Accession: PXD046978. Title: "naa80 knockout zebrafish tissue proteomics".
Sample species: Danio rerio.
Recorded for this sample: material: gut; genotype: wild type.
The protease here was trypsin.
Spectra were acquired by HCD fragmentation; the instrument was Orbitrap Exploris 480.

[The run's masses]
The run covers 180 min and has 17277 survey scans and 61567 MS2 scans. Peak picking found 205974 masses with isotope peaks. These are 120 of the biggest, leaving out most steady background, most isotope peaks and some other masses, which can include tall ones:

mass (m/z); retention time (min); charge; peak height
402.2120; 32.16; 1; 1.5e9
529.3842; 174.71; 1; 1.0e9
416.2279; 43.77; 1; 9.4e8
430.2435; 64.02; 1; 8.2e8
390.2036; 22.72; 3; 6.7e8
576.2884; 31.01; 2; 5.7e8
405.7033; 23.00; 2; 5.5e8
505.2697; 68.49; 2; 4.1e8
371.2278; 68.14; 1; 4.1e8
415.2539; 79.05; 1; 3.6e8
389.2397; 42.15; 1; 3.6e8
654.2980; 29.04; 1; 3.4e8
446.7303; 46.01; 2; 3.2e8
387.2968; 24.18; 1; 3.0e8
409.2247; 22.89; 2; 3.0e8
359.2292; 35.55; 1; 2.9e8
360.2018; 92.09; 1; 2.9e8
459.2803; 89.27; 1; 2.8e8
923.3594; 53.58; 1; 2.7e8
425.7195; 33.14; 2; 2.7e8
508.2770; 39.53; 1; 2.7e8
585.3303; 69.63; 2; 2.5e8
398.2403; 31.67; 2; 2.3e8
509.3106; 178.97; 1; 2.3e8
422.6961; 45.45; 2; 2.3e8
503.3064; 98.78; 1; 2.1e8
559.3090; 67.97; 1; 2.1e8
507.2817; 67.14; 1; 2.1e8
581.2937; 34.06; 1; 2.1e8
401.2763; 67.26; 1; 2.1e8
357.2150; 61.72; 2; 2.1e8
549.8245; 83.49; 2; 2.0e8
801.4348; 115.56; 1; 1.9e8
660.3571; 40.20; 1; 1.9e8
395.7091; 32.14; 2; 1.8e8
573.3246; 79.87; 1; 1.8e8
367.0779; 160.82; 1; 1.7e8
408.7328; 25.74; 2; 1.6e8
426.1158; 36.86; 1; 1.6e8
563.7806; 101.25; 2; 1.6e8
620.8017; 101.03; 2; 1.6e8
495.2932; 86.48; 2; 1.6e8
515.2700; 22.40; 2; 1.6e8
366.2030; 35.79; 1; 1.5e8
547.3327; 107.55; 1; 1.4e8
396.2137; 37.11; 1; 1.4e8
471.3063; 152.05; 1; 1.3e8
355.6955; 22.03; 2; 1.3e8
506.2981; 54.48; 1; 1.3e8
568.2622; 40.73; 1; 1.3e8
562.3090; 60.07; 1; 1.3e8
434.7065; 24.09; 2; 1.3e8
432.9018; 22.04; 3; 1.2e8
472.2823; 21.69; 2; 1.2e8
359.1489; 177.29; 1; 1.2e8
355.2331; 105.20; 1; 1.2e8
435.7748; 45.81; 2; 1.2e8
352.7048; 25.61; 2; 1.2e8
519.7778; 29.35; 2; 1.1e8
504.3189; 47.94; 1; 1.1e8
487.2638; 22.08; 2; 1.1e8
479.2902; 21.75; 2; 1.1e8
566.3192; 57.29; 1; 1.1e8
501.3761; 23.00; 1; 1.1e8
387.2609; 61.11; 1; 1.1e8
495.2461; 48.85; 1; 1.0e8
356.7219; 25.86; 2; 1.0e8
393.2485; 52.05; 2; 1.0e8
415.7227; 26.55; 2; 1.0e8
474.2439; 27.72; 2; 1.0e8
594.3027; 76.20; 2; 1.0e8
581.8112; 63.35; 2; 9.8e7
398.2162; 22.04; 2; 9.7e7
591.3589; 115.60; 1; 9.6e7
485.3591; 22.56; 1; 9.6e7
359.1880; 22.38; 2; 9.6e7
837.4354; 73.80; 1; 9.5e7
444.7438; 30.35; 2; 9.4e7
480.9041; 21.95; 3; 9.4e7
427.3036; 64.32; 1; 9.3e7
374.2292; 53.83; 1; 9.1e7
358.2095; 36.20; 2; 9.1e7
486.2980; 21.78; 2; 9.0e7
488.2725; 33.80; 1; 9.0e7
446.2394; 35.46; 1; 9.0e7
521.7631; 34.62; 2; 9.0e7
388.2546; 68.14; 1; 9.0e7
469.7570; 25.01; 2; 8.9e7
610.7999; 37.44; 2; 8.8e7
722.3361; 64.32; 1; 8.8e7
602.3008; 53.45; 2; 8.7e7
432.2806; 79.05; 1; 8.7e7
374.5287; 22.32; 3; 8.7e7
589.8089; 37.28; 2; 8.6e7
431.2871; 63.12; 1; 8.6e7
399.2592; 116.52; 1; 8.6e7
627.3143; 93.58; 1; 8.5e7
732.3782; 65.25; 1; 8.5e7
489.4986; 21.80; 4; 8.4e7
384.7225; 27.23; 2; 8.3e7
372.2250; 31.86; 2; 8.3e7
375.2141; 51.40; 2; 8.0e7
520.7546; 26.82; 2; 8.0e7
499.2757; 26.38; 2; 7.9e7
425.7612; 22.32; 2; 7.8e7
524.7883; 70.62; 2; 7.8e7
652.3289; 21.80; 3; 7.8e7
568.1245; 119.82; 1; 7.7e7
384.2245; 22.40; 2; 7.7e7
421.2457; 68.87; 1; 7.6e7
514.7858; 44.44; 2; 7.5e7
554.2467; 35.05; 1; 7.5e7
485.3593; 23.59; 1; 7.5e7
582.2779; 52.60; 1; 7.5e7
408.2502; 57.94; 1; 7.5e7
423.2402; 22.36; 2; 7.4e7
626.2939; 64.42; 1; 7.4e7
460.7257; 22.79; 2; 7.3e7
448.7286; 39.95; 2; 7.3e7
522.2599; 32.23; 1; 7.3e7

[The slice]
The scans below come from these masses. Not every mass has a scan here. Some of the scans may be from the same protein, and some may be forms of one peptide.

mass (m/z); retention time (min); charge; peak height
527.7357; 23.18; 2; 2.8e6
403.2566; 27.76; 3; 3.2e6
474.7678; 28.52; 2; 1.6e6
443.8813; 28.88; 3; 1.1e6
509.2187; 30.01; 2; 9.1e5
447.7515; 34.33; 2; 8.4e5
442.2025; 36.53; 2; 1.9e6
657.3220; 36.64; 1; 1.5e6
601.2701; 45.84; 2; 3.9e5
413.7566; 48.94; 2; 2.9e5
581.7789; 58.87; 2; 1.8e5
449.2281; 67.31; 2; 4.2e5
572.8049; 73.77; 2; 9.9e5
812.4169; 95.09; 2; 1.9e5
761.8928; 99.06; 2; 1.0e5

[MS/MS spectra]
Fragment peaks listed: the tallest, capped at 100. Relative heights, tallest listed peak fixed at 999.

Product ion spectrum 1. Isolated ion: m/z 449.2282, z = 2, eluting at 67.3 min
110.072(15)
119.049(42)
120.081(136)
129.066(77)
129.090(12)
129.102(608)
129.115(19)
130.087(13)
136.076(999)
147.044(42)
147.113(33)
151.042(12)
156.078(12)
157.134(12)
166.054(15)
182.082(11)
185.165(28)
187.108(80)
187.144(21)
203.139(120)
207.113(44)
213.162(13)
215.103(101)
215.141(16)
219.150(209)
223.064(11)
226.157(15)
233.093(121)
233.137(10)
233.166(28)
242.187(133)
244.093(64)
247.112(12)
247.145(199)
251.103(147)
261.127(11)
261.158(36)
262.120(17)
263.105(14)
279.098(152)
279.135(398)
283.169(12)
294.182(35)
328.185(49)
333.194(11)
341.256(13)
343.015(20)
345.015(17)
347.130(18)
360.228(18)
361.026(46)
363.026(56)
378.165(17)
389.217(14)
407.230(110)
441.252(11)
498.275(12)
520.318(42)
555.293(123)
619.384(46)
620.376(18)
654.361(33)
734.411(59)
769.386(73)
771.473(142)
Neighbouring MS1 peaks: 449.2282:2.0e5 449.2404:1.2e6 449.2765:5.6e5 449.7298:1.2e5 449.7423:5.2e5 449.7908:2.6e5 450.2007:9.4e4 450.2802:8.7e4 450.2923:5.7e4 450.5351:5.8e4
ID: GADVGGFFK (90%)
Protein: Uncharacterized protein isoform X1 (ganaba, A0AC58JGY4)
What each peak is: 120.081 -> F immonium | 129.066 -> b2 | 129.102 -> y1-H2O | 130.087 -> y1-NH3 | 147.113 -> y1 | 244.093 -> b3 | 294.182 -> y2 | 441.252 -> y3 | 498.275 -> y4 | 555.293 -> y5 | 654.361 -> y6 | 769.386 -> y7

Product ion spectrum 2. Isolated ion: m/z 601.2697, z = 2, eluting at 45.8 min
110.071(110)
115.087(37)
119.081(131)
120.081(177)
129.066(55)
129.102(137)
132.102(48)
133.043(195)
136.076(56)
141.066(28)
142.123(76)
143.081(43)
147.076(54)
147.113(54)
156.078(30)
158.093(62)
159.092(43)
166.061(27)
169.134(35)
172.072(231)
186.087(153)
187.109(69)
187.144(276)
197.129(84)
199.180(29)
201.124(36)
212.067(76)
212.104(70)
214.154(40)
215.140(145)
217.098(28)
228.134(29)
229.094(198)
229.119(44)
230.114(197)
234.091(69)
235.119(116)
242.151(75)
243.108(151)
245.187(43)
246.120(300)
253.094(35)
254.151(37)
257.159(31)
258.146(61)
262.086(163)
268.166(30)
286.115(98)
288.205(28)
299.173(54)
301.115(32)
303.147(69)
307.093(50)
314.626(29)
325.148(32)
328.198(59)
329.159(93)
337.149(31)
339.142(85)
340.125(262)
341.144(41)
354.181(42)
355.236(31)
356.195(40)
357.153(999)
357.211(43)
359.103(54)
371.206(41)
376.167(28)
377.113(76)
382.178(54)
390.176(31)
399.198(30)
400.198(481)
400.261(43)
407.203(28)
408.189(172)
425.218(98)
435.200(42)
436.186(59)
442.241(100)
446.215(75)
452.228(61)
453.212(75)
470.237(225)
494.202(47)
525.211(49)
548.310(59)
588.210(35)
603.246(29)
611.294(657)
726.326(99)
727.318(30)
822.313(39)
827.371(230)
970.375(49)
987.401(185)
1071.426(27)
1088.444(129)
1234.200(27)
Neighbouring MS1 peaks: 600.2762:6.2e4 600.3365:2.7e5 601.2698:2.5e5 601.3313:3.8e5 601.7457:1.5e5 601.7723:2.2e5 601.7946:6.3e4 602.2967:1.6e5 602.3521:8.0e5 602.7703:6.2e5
ID: ITC[Carbamidomethyl]TDPNPHF (99%)
Protein: Methyltransferase like 7A (tmt1a.1, Q05AJ2)
What each peak is: 110.071 -> H immonium | 120.081 -> F immonium | 133.043 -> C(cam) immonium | 187.144 -> a2 | 197.129 -> b2-H2O | 215.140 -> b2 | 303.147 -> y2 | 359.103 -> C[Carbamidomethyl]TD-H2O internal | 377.113 -> C[Carbamidomethyl]TD internal | 400.198 -> y3 | 446.215 -> PNPH internal | 494.202 -> y8++ | 611.294 -> y5 | 726.326 -> y6 | 827.371 -> y7 | 970.375 -> y8-NH3 | 987.401 -> y8 | 1071.426 -> y9-NH3 | 1088.444 -> y9

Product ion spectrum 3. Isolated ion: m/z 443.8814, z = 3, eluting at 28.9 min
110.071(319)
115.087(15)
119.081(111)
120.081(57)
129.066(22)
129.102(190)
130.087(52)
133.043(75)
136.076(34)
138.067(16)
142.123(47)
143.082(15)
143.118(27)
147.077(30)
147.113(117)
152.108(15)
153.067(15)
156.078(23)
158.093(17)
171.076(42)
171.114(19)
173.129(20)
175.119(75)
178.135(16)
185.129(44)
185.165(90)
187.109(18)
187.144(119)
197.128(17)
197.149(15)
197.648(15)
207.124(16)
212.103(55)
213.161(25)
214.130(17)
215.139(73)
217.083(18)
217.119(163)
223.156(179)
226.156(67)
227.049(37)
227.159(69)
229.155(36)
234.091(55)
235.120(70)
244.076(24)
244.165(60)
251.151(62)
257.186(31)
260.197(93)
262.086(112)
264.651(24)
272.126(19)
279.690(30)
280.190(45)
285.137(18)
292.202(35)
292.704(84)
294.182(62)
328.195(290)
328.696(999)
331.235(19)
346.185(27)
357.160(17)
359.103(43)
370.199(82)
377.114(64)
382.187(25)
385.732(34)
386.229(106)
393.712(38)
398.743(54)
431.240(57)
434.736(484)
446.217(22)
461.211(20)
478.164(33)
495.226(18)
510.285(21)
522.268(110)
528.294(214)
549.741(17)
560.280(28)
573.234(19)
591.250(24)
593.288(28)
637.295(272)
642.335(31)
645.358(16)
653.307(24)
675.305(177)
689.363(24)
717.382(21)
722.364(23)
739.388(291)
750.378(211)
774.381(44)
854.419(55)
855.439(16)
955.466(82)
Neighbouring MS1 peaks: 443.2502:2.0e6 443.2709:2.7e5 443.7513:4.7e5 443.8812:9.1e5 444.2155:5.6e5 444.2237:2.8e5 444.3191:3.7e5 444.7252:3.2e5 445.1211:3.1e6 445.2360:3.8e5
Compared with scan 2, this peptide measures about 128.10 Da heavier. Recurring here: that scan's b2. Shifted by that mass: scan 2's y2 to 431.240 (y3 here), y3 to 528.294 (y4 here), y5 to 739.388 (y6 here), y6 to 854.419 (y7 here), y7 to 955.466 (y8 here).
ID: ITC[Carbamidomethyl]TDPNPHFK (99%)
Protein: Methyltransferase like 7A (tmt1a.1, Q05AJ2)
What each peak is: 110.071 -> H immonium | 120.081 -> F immonium | 129.102 -> y1-H2O | 130.087 -> y1-NH3 | 133.043 -> C(cam) immonium | 147.113 -> y1 | 187.144 -> a2 | 197.128 -> b2-H2O | 215.139 -> b2 | 264.651 -> y4++ | 294.182 -> y2 | 357.160 -> b3-H2O | 359.103 -> C[Carbamidomethyl]TD-H2O internal | 370.199 -> y6++ | 377.114 -> C[Carbamidomethyl]TD internal | 382.187 -> PHF internal | 431.240 -> y3 | 446.217 -> PNPH internal | 478.164 -> TC[Carbamidomethyl]TD internal | 510.285 -> y4-H2O | 528.294 -> y4 | 549.741 -> y9-NH3++ | 573.234 -> b5-H2O | 591.250 -> b5 | 593.288 -> PNPHF internal | 642.335 -> y5 | 722.364 -> y6-NH3 | 739.388 -> y6 | 854.419 -> y7 | 955.466 -> y8

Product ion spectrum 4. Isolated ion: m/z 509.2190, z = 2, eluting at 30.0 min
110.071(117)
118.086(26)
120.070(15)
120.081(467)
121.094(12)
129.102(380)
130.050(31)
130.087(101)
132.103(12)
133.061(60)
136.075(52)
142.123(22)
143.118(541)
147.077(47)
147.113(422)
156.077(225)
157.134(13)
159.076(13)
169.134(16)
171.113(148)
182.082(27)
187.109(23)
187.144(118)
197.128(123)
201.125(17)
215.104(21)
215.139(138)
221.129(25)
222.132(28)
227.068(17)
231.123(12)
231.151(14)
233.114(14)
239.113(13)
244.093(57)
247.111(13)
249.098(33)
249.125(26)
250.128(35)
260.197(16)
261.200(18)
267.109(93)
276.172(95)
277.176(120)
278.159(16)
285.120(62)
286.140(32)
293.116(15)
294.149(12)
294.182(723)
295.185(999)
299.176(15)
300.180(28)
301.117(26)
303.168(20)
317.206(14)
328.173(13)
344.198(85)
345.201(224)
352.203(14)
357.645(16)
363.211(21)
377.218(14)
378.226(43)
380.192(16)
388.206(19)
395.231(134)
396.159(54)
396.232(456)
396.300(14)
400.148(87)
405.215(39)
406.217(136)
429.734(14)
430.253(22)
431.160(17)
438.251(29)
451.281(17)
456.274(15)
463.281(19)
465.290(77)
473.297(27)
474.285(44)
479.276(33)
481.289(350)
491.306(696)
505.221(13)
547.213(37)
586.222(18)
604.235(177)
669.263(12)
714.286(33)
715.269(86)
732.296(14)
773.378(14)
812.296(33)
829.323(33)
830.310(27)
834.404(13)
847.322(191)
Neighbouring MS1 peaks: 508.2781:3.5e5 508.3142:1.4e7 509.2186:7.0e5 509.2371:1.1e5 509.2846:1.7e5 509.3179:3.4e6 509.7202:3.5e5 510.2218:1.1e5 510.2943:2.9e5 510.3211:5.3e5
ID: AVDQGFDEH (99%)
Protein: Uncharacterized protein isoform X1 (ganaba, A0AC58JGY4)
What each peak is: 110.071 -> H immonium | 120.081 -> F immonium | 143.118 -> a2 | 156.077 -> y1 | 171.113 -> b2 | 267.109 -> y2-H2O | 285.120 -> y2 | 286.140 -> b3 | 301.117 -> DQG internal | 357.645 -> y6-H2O++ | 400.148 -> y3 | 547.213 -> y4 | 586.222 -> y5-H2O | 604.235 -> y5 | 714.286 -> y6-H2O | 715.269 -> y6-NH3 | 732.296 -> y6 | 847.322 -> y7

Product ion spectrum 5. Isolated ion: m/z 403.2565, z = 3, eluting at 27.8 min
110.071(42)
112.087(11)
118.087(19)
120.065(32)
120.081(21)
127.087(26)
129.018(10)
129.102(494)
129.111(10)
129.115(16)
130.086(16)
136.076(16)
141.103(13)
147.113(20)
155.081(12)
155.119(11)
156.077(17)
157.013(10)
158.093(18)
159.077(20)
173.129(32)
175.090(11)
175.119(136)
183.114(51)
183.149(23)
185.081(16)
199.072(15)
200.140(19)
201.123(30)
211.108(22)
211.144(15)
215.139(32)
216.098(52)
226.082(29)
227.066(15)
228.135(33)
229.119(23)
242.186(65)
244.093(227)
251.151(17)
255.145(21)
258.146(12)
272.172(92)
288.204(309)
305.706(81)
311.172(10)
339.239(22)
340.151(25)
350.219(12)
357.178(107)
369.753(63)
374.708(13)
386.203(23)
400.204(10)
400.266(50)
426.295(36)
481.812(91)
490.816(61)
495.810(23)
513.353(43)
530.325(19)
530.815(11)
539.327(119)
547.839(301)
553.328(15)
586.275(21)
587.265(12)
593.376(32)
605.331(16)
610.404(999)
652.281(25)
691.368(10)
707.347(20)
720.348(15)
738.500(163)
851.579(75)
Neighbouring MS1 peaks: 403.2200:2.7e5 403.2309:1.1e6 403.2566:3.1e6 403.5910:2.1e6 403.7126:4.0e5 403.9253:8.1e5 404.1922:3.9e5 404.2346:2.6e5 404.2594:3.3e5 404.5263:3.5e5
ID: INELKPLKPR (65%); INELKPIKPR (30%)
Leucine and isoleucine cannot be told apart here.
Protein: Uncharacterized protein isoform X1 (ganaba, A0AC58JGY4)
What each peak is (first sequence): 112.087 -> R-NH3 immonium | 129.115 -> R immonium | 158.093 -> y1-NH3 | 175.119 -> y1 | 183.149 -> PL-CO internal | 200.140 -> a2 | 211.108 -> b2-NH3 | 211.144 -> PL internal | 216.098 -> NE-CO internal | 226.082 -> NE-H2O internal | 228.135 -> b2 | 242.186 -> LK internal | 244.093 -> NE internal | 255.145 -> y2-NH3 | 272.172 -> y2 | 305.706 -> y5++ | 339.239 -> LKP internal | 340.151 -> b3-NH3 | 357.178 -> b3 | 369.753 -> y6++ | 400.266 -> y3 | 426.295 -> y7++ | 481.812 -> y8-H2O++ | 490.816 -> y8++ | 513.353 -> y4 | 539.327 -> y9-NH3++ | 547.839 -> y9++ | 593.376 -> y5-NH3 | 610.404 -> y5 | 738.500 -> y6 | 851.579 -> y7

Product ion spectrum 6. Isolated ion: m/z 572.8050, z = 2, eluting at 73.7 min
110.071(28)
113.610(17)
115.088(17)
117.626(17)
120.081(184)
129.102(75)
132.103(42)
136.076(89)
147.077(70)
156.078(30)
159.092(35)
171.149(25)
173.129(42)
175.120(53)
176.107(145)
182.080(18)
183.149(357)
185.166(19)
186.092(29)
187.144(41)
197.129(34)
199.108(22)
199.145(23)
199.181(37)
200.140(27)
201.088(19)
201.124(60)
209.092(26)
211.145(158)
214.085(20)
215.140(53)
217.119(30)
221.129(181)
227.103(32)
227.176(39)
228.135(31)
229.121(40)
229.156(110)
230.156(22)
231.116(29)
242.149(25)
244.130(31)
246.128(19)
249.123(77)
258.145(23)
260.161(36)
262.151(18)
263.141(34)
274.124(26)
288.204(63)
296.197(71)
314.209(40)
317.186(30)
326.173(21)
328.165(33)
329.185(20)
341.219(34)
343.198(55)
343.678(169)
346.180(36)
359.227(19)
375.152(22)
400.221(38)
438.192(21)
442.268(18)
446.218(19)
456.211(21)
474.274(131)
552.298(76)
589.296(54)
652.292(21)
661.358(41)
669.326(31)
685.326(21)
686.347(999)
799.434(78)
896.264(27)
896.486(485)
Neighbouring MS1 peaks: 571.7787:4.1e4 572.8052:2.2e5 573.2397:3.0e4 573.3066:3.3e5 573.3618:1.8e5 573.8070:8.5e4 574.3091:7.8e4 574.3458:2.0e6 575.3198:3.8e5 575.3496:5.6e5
ID: FTPLPDGELR (99%)
Protein: CAAX prenyl protease (zmpste24, Q802Z1)
What each peak is: 120.081 -> F immonium | 175.120 -> y1 | 183.149 -> PL-CO internal | 199.108 -> TP internal | 211.145 -> PL internal | 221.129 -> a2 | 231.116 -> b2-H2O | 249.123 -> b2 | 288.204 -> y2 | 326.173 -> LPD internal | 328.165 -> b3-H2O | 343.678 -> y6++ | 346.180 -> b3 | 400.221 -> y7++ | 474.274 -> y4 | 589.296 -> y5 | 669.326 -> y6-NH3 | 686.347 -> y6 | 799.434 -> y7 | 896.486 -> y8

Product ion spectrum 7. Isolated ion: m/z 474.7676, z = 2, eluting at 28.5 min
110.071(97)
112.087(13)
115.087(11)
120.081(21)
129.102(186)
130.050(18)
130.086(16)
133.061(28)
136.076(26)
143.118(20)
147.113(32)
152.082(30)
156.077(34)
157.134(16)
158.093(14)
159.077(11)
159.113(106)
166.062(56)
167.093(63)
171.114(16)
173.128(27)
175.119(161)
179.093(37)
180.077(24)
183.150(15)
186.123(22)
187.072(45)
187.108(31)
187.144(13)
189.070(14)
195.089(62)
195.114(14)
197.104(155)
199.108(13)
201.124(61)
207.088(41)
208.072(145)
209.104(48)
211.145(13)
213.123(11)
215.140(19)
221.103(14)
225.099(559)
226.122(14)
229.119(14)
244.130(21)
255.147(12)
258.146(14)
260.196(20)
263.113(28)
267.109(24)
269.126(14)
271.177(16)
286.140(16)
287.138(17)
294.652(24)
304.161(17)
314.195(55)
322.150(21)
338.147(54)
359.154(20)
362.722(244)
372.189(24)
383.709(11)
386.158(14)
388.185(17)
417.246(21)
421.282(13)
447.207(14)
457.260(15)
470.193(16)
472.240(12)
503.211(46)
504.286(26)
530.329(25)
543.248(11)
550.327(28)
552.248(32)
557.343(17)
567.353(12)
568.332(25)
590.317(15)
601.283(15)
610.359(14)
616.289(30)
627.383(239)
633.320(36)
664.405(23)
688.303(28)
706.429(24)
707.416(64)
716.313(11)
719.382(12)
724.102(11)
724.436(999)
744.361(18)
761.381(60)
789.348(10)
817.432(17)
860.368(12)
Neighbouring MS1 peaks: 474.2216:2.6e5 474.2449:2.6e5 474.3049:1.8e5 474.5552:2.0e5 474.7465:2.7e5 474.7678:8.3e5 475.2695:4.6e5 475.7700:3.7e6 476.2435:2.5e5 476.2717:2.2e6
ID: SHPPLLER (99%)
Protein: CAAX prenyl protease (zmpste24, Q802Z1)
What each peak is: 110.071 -> H immonium | 112.087 -> R-NH3 immonium | 158.093 -> y1-NH3 | 175.119 -> y1 | 183.150 -> PL-CO internal | 195.114 -> PP internal | 197.104 -> a2 | 207.088 -> b2-H2O | 211.145 -> PL internal | 225.099 -> b2 | 287.138 -> y2-NH3 | 304.161 -> y2 | 314.195 -> y5++ | 322.150 -> b3 | 362.722 -> y6++ | 417.246 -> y3 | 421.282 -> PPLL internal | 530.329 -> y4 | 550.327 -> PPLLE internal | 610.359 -> y5-NH3 | 627.383 -> y5 | 706.429 -> y6-H2O | 707.416 -> y6-NH3 | 724.436 -> y6

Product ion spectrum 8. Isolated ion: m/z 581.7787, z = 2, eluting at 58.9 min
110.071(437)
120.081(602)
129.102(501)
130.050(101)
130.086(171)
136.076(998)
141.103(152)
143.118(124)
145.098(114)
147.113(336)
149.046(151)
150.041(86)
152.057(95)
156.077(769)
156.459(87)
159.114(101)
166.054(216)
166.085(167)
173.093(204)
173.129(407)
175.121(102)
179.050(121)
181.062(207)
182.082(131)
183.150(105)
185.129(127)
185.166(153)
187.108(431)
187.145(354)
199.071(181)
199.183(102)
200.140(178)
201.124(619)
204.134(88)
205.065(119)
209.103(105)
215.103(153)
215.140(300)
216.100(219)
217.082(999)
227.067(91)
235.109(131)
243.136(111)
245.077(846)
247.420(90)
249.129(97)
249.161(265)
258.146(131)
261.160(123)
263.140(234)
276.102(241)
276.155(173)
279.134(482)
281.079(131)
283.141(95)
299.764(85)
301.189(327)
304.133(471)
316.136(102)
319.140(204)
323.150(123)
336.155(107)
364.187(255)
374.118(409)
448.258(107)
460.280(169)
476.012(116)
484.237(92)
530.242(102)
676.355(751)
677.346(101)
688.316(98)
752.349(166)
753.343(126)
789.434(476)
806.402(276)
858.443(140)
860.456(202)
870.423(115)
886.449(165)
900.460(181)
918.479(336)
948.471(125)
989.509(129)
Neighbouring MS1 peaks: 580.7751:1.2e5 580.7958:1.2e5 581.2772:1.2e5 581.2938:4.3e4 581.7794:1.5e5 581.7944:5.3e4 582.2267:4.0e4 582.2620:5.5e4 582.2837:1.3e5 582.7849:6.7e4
ID: DEELSEALEK (99%)
Protein: Tumor susceptibility 101a (tsg101a, Q6IQ70)
What each peak is: 129.102 -> y1-H2O | 130.086 -> y1-NH3 | 147.113 -> y1 | 217.082 -> a2 | 227.067 -> b2-H2O | 245.077 -> b2 | 258.146 -> y2-H2O | 276.155 -> y2 | 374.118 -> b3 | 460.280 -> y4 | 676.355 -> y6 | 789.434 -> y7 | 900.460 -> y8-H2O | 918.479 -> y8

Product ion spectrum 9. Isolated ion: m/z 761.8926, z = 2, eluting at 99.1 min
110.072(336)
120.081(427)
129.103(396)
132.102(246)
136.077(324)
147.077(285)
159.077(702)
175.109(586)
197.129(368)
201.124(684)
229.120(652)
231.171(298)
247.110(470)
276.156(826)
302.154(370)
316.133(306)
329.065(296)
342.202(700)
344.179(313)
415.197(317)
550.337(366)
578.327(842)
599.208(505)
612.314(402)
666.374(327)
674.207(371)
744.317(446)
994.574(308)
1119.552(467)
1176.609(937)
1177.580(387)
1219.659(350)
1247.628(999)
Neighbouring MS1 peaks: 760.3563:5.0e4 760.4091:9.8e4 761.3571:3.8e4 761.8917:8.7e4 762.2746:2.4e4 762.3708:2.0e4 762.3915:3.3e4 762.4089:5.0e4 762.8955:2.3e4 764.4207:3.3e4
ID: DLLVHPVTDEGATGV (99%)
Protein: Uncharacterized protein isoform X1 (ganaba, A0AC58JGY4)
What each peak is: 110.072 -> H immonium | 159.077 -> TG internal | 175.109 -> y2 | 197.129 -> PV internal | 201.124 -> a2 | 229.120 -> b2 | 276.156 -> y3 | 342.202 -> b3 | 550.337 -> a5 | 578.327 -> b5 | 1119.552 -> b10 | 1176.609 -> b11 | 1247.628 -> b12

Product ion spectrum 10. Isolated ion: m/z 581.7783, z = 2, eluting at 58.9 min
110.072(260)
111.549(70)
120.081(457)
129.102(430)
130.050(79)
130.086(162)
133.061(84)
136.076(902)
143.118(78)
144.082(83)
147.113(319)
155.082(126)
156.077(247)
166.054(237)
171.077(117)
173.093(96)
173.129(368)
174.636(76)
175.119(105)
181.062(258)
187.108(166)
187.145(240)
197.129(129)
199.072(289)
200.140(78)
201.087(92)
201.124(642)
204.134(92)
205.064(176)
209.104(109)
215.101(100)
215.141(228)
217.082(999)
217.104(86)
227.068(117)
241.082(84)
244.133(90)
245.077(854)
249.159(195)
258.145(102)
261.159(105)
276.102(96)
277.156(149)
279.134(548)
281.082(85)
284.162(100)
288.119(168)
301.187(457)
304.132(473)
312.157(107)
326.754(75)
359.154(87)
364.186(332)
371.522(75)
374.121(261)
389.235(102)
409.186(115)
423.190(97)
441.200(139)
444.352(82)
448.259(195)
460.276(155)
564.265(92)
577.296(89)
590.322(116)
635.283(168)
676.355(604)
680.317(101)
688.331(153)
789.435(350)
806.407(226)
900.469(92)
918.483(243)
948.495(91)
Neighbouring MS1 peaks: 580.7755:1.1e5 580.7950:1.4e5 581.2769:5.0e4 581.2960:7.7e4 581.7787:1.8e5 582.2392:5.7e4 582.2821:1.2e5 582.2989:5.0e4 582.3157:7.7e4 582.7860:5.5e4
The same precursor as scan 8 and at about the same time. Shared peaks include scan 8's b2, b3, y1, y4, y6, y7 and y8.
ID: DEELSEALEK (90%)
Protein: Tumor susceptibility 101a (tsg101a, Q6IQ70)
What each peak is: 129.102 -> y1-H2O | 130.086 -> y1-NH3 | 147.113 -> y1 | 217.082 -> a2 | 227.068 -> b2-H2O | 245.077 -> b2 | 258.145 -> y2-H2O | 288.119 -> SEA internal | 374.121 -> b3 | 389.235 -> y3 | 460.276 -> y4 | 676.355 -> y6 | 789.435 -> y7 | 900.469 -> y8-H2O | 918.483 -> y8

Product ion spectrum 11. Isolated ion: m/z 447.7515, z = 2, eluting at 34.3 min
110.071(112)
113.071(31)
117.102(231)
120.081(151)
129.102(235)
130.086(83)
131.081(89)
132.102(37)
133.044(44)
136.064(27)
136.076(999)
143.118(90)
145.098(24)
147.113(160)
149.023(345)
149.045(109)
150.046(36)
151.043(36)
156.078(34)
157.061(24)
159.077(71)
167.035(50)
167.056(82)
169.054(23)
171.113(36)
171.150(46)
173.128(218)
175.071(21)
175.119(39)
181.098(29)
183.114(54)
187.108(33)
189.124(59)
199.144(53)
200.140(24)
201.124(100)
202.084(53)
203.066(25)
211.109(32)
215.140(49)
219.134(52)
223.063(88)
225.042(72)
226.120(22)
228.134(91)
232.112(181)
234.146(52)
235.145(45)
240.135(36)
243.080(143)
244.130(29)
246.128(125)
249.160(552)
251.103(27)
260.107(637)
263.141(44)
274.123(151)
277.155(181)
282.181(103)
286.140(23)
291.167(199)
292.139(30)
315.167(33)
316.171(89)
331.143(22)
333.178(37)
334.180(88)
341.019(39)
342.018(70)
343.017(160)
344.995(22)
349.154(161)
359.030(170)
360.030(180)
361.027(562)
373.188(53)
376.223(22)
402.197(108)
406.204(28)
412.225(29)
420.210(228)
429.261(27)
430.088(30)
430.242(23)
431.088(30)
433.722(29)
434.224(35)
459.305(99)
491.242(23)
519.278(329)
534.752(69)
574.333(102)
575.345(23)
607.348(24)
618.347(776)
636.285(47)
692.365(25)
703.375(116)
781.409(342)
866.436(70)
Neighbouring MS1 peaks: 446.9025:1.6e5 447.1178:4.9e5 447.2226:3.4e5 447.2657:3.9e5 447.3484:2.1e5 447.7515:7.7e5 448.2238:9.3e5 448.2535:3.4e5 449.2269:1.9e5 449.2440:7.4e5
ID: LYVVEGSK (98%)
Protein: CAAX prenyl protease (zmpste24, Q802Z1)
What each peak is: 129.102 -> y1-H2O | 130.086 -> y1-NH3 | 136.076 -> Y immonium | 147.113 -> y1 | 234.146 -> y2 | 249.160 -> a2 | 277.155 -> b2 | 286.140 -> VEG internal | 291.167 -> y3 | 376.223 -> b3 | 402.197 -> y4-H2O | 420.210 -> y4 | 519.278 -> y5 | 618.347 -> y6 | 781.409 -> y7
Looks chimeric with: ASISDYEDGVRK [z=3] - 159.077 -> b2 | 459.305 -> y4 | 574.333 -> y5 | 703.375 -> y6 | 866.436 -> y7

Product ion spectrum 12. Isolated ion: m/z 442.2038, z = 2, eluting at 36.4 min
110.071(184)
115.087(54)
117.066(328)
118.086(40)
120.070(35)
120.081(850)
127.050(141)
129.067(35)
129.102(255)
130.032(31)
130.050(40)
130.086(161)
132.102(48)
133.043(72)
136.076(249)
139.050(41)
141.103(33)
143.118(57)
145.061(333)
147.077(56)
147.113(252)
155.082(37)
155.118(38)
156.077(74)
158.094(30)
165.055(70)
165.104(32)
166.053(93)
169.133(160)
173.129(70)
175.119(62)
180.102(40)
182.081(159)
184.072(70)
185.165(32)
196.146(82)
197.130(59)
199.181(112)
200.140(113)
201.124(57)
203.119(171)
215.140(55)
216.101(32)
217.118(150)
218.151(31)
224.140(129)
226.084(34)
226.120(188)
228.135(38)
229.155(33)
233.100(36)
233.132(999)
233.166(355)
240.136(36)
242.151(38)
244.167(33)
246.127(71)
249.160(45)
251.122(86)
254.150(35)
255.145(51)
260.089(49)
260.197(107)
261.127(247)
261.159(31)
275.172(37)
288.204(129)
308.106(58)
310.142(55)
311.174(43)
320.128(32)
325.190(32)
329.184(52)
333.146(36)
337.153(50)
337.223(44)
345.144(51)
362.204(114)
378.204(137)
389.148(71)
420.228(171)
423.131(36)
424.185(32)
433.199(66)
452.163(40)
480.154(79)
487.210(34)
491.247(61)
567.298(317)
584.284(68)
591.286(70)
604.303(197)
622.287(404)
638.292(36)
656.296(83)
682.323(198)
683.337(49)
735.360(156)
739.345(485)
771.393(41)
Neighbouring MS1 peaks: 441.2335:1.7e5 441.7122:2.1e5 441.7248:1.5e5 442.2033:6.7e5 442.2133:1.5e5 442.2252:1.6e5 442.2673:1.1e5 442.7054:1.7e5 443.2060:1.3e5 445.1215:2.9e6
ID: GSGDFC[Carbamidomethyl]IK (99%)
Protein: Adenosylhomocysteinase-like 2b (ahcyl2b, Q6PC06)
What each peak is: 117.066 -> a2 | 120.081 -> F immonium | 127.050 -> b2-H2O | 129.102 -> y1-H2O | 130.086 -> y1-NH3 | 133.043 -> C(cam) immonium | 145.061 -> b2 | 147.113 -> y1 | 184.072 -> b3-H2O | 260.089 -> SGD internal | 260.197 -> y2 | 420.228 -> y3 | 423.131 -> DFC[Carbamidomethyl] internal | 433.199 -> p-H2O++ | 480.154 -> GDFC[Carbamidomethyl] internal | 567.298 -> y4 | 682.323 -> y5 | 739.345 -> y6

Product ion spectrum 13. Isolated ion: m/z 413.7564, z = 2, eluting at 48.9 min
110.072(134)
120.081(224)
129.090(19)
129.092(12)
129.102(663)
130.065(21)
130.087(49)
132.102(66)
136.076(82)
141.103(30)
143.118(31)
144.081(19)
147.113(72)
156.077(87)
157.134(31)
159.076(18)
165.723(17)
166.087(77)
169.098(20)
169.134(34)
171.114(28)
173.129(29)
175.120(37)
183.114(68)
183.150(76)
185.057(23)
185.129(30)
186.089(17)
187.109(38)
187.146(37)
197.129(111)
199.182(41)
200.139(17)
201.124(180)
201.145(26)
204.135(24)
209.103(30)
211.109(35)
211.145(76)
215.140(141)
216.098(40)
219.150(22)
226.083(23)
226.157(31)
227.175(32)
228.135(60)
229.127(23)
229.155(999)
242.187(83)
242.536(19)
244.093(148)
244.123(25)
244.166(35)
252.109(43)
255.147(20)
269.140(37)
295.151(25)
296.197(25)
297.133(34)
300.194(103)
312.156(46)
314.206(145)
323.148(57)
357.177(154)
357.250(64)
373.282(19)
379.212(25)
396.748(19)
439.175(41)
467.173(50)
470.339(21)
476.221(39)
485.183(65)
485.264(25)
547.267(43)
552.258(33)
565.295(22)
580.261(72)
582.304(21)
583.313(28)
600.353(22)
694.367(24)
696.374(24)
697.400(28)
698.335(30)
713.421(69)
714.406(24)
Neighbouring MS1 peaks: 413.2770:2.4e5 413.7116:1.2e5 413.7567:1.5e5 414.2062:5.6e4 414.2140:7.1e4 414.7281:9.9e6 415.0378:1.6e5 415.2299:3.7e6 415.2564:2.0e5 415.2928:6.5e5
ID: INELKPI (80%); INELKPL (15%)
Leucine and isoleucine cannot be told apart here.
Protein: Uncharacterized protein isoform X1 (ganaba, A0AC58JGY4)
What each peak is (first sequence): 132.102 -> y1 | 200.139 -> a2 | 211.109 -> b2-NH3 | 211.145 -> y2-H2O | 228.135 -> b2 | 229.155 -> y2 | 300.194 -> y5++ | 357.177 -> b3 | 357.250 -> y3 | 470.339 -> y4 | 713.421 -> y6

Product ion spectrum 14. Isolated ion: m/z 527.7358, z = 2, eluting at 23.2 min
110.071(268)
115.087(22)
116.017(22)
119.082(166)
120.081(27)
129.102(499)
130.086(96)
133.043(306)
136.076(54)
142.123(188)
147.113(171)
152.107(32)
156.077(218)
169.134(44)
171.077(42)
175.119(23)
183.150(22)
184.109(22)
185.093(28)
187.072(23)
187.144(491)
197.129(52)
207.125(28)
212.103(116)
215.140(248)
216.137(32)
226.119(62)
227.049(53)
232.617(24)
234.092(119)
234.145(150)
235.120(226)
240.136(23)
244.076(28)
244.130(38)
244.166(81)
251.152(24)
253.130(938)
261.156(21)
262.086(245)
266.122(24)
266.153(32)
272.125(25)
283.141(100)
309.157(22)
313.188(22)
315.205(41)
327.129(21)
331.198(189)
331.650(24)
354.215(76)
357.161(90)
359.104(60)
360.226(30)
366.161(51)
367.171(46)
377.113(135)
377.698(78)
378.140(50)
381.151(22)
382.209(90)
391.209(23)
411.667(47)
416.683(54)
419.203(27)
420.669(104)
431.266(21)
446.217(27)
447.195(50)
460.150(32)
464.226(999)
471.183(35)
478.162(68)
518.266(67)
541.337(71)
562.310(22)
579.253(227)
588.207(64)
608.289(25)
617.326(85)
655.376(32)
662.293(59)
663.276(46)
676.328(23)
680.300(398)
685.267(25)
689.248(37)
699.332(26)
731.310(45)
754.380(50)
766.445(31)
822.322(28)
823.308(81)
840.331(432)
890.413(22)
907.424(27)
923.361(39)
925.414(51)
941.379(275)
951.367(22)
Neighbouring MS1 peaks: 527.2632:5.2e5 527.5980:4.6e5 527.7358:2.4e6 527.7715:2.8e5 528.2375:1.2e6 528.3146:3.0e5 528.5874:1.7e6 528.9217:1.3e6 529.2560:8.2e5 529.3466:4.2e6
Against scan 2, this peptide measures about 147.07 Da lighter. Recurring here: scan 2's b2. Shifted by that mass: scan 2's y2 to 156.077 (y1 here), y3 to 253.130 (y2 here), y5 to 464.226 (y4 here), y6 to 579.253 (y5 here), y7 to 680.300 (y6 here).
ID: ITC[Carbamidomethyl]TDPNPH (99%)
Protein: Methyltransferase like 7A (tmt1a.1, Q05AJ2)
What each peak is: 110.071 -> H immonium | 133.043 -> C(cam) immonium | 156.077 -> y1 | 184.109 -> PN-CO internal | 187.144 -> a2 | 197.129 -> b2-H2O | 212.103 -> PN internal | 215.140 -> b2 | 232.617 -> y4++ | 234.092 -> TC[Carbamidomethyl]-CO internal | 235.120 -> y2-H2O | 244.076 -> TC[Carbamidomethyl]-H2O internal | 253.130 -> y2 | 262.086 -> TC[Carbamidomethyl] internal | 309.157 -> PNP internal | 327.129 -> DPN internal | 331.650 -> y6-H2O++ | 357.161 -> b3-H2O | 359.104 -> C[Carbamidomethyl]TD-H2O internal | 367.171 -> y3 | 377.113 -> C[Carbamidomethyl]TD internal | 411.667 -> y7-H2O++ | 420.669 -> y7++ | 446.217 -> y4-H2O | 447.195 -> y4-NH3 | 464.226 -> y4 | 478.162 -> TC[Carbamidomethyl]TD internal | 579.253 -> y5 | 662.293 -> y6-H2O | 663.276 -> y6-NH3 | 680.300 -> y6 | 822.322 -> y7-H2O | 823.308 -> y7-NH3 | 840.331 -> y7 | 923.361 -> y8-H2O | 941.379 -> y8

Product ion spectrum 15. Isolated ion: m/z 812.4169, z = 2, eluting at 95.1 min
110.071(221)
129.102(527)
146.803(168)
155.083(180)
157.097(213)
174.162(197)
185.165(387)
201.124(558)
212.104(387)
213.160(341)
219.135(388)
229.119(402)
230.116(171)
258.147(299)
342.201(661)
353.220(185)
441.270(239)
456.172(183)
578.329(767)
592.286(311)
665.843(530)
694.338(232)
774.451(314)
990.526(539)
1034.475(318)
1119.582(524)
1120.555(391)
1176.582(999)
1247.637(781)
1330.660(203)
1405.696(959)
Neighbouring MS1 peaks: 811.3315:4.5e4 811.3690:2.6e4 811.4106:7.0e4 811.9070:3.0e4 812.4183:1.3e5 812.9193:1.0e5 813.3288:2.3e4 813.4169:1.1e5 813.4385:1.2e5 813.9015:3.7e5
Relative to scan 9, the neutral mass is about 101.05 Da heavier. Shared peaks include that scan's b2, b3, b5 and b12.
ID: DLLVHPVTDEGATGVT (99%)
Protein: Uncharacterized protein isoform X1 (ganaba, A0AC58JGY4)
What each peak is: 110.071 -> H immonium | 129.102 -> GV-CO internal | 157.097 -> GV internal | 185.165 -> LV-CO internal | 201.124 -> a2 | 213.160 -> LV internal | 219.135 -> y2 | 229.119 -> b2 | 258.147 -> y3-H2O | 342.201 -> b3 | 441.270 -> b4 | 578.329 -> b5 | 592.286 -> y12++ | 665.843 -> b13-H2O++ | 694.338 -> b14-H2O++ | 774.451 -> b7 | 990.526 -> b9 | 1119.582 -> b10 | 1176.582 -> b11 | 1247.637 -> b12 | 1330.660 -> b13-H2O | 1405.696 -> b14

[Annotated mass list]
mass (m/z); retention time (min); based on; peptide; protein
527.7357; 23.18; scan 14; ITC[Carbamidomethyl]TDPNPH; tmt1a.1
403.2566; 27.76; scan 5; INELKPLKPR (I or L uncertain); ganaba
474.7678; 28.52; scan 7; SHPPLLER; zmpste24
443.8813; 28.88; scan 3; ITC[Carbamidomethyl]TDPNPHFK; tmt1a.1
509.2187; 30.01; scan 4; AVDQGFDEH; ganaba
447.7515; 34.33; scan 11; LYVVEGSK; zmpste24
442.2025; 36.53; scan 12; GSGDFC[Carbamidomethyl]IK; ahcyl2b
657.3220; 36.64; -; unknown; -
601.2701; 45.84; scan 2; ITC[Carbamidomethyl]TDPNPHF; tmt1a.1
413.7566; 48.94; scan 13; INELKPI (I or L uncertain); ganaba
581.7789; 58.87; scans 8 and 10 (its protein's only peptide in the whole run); DEELSEALEK; tsg101a (rests on one peptide)
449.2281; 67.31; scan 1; GADVGGFFK; ganaba
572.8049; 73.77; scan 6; FTPLPDGELR; zmpste24
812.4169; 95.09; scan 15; DLLVHPVTDEGATGVT; ganaba
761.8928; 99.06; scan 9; DLLVHPVTDEGATGV; ganaba

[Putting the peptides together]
- Scans 1, 4, 5, 9, 13 and 15: 6 peptides of Uncharacterized protein isoform X1 (ganaba, A0AC58JGY4). These scans cover residues 95-104, 409-417, 642-650 and 748-763 of its 986 residues.
- Scans 2, 3 and 14: 3 peptides of Methyltransferase like 7A (tmt1a.1, Q05AJ2). These scans cover residues 93-103 of its 242 residues.
- Scans 6, 7 and 11: 3 peptides of CAAX prenyl protease (zmpste24, Q802Z1). These scans cover residues 221-230, 247-254 and 451-458 of its 468 residues.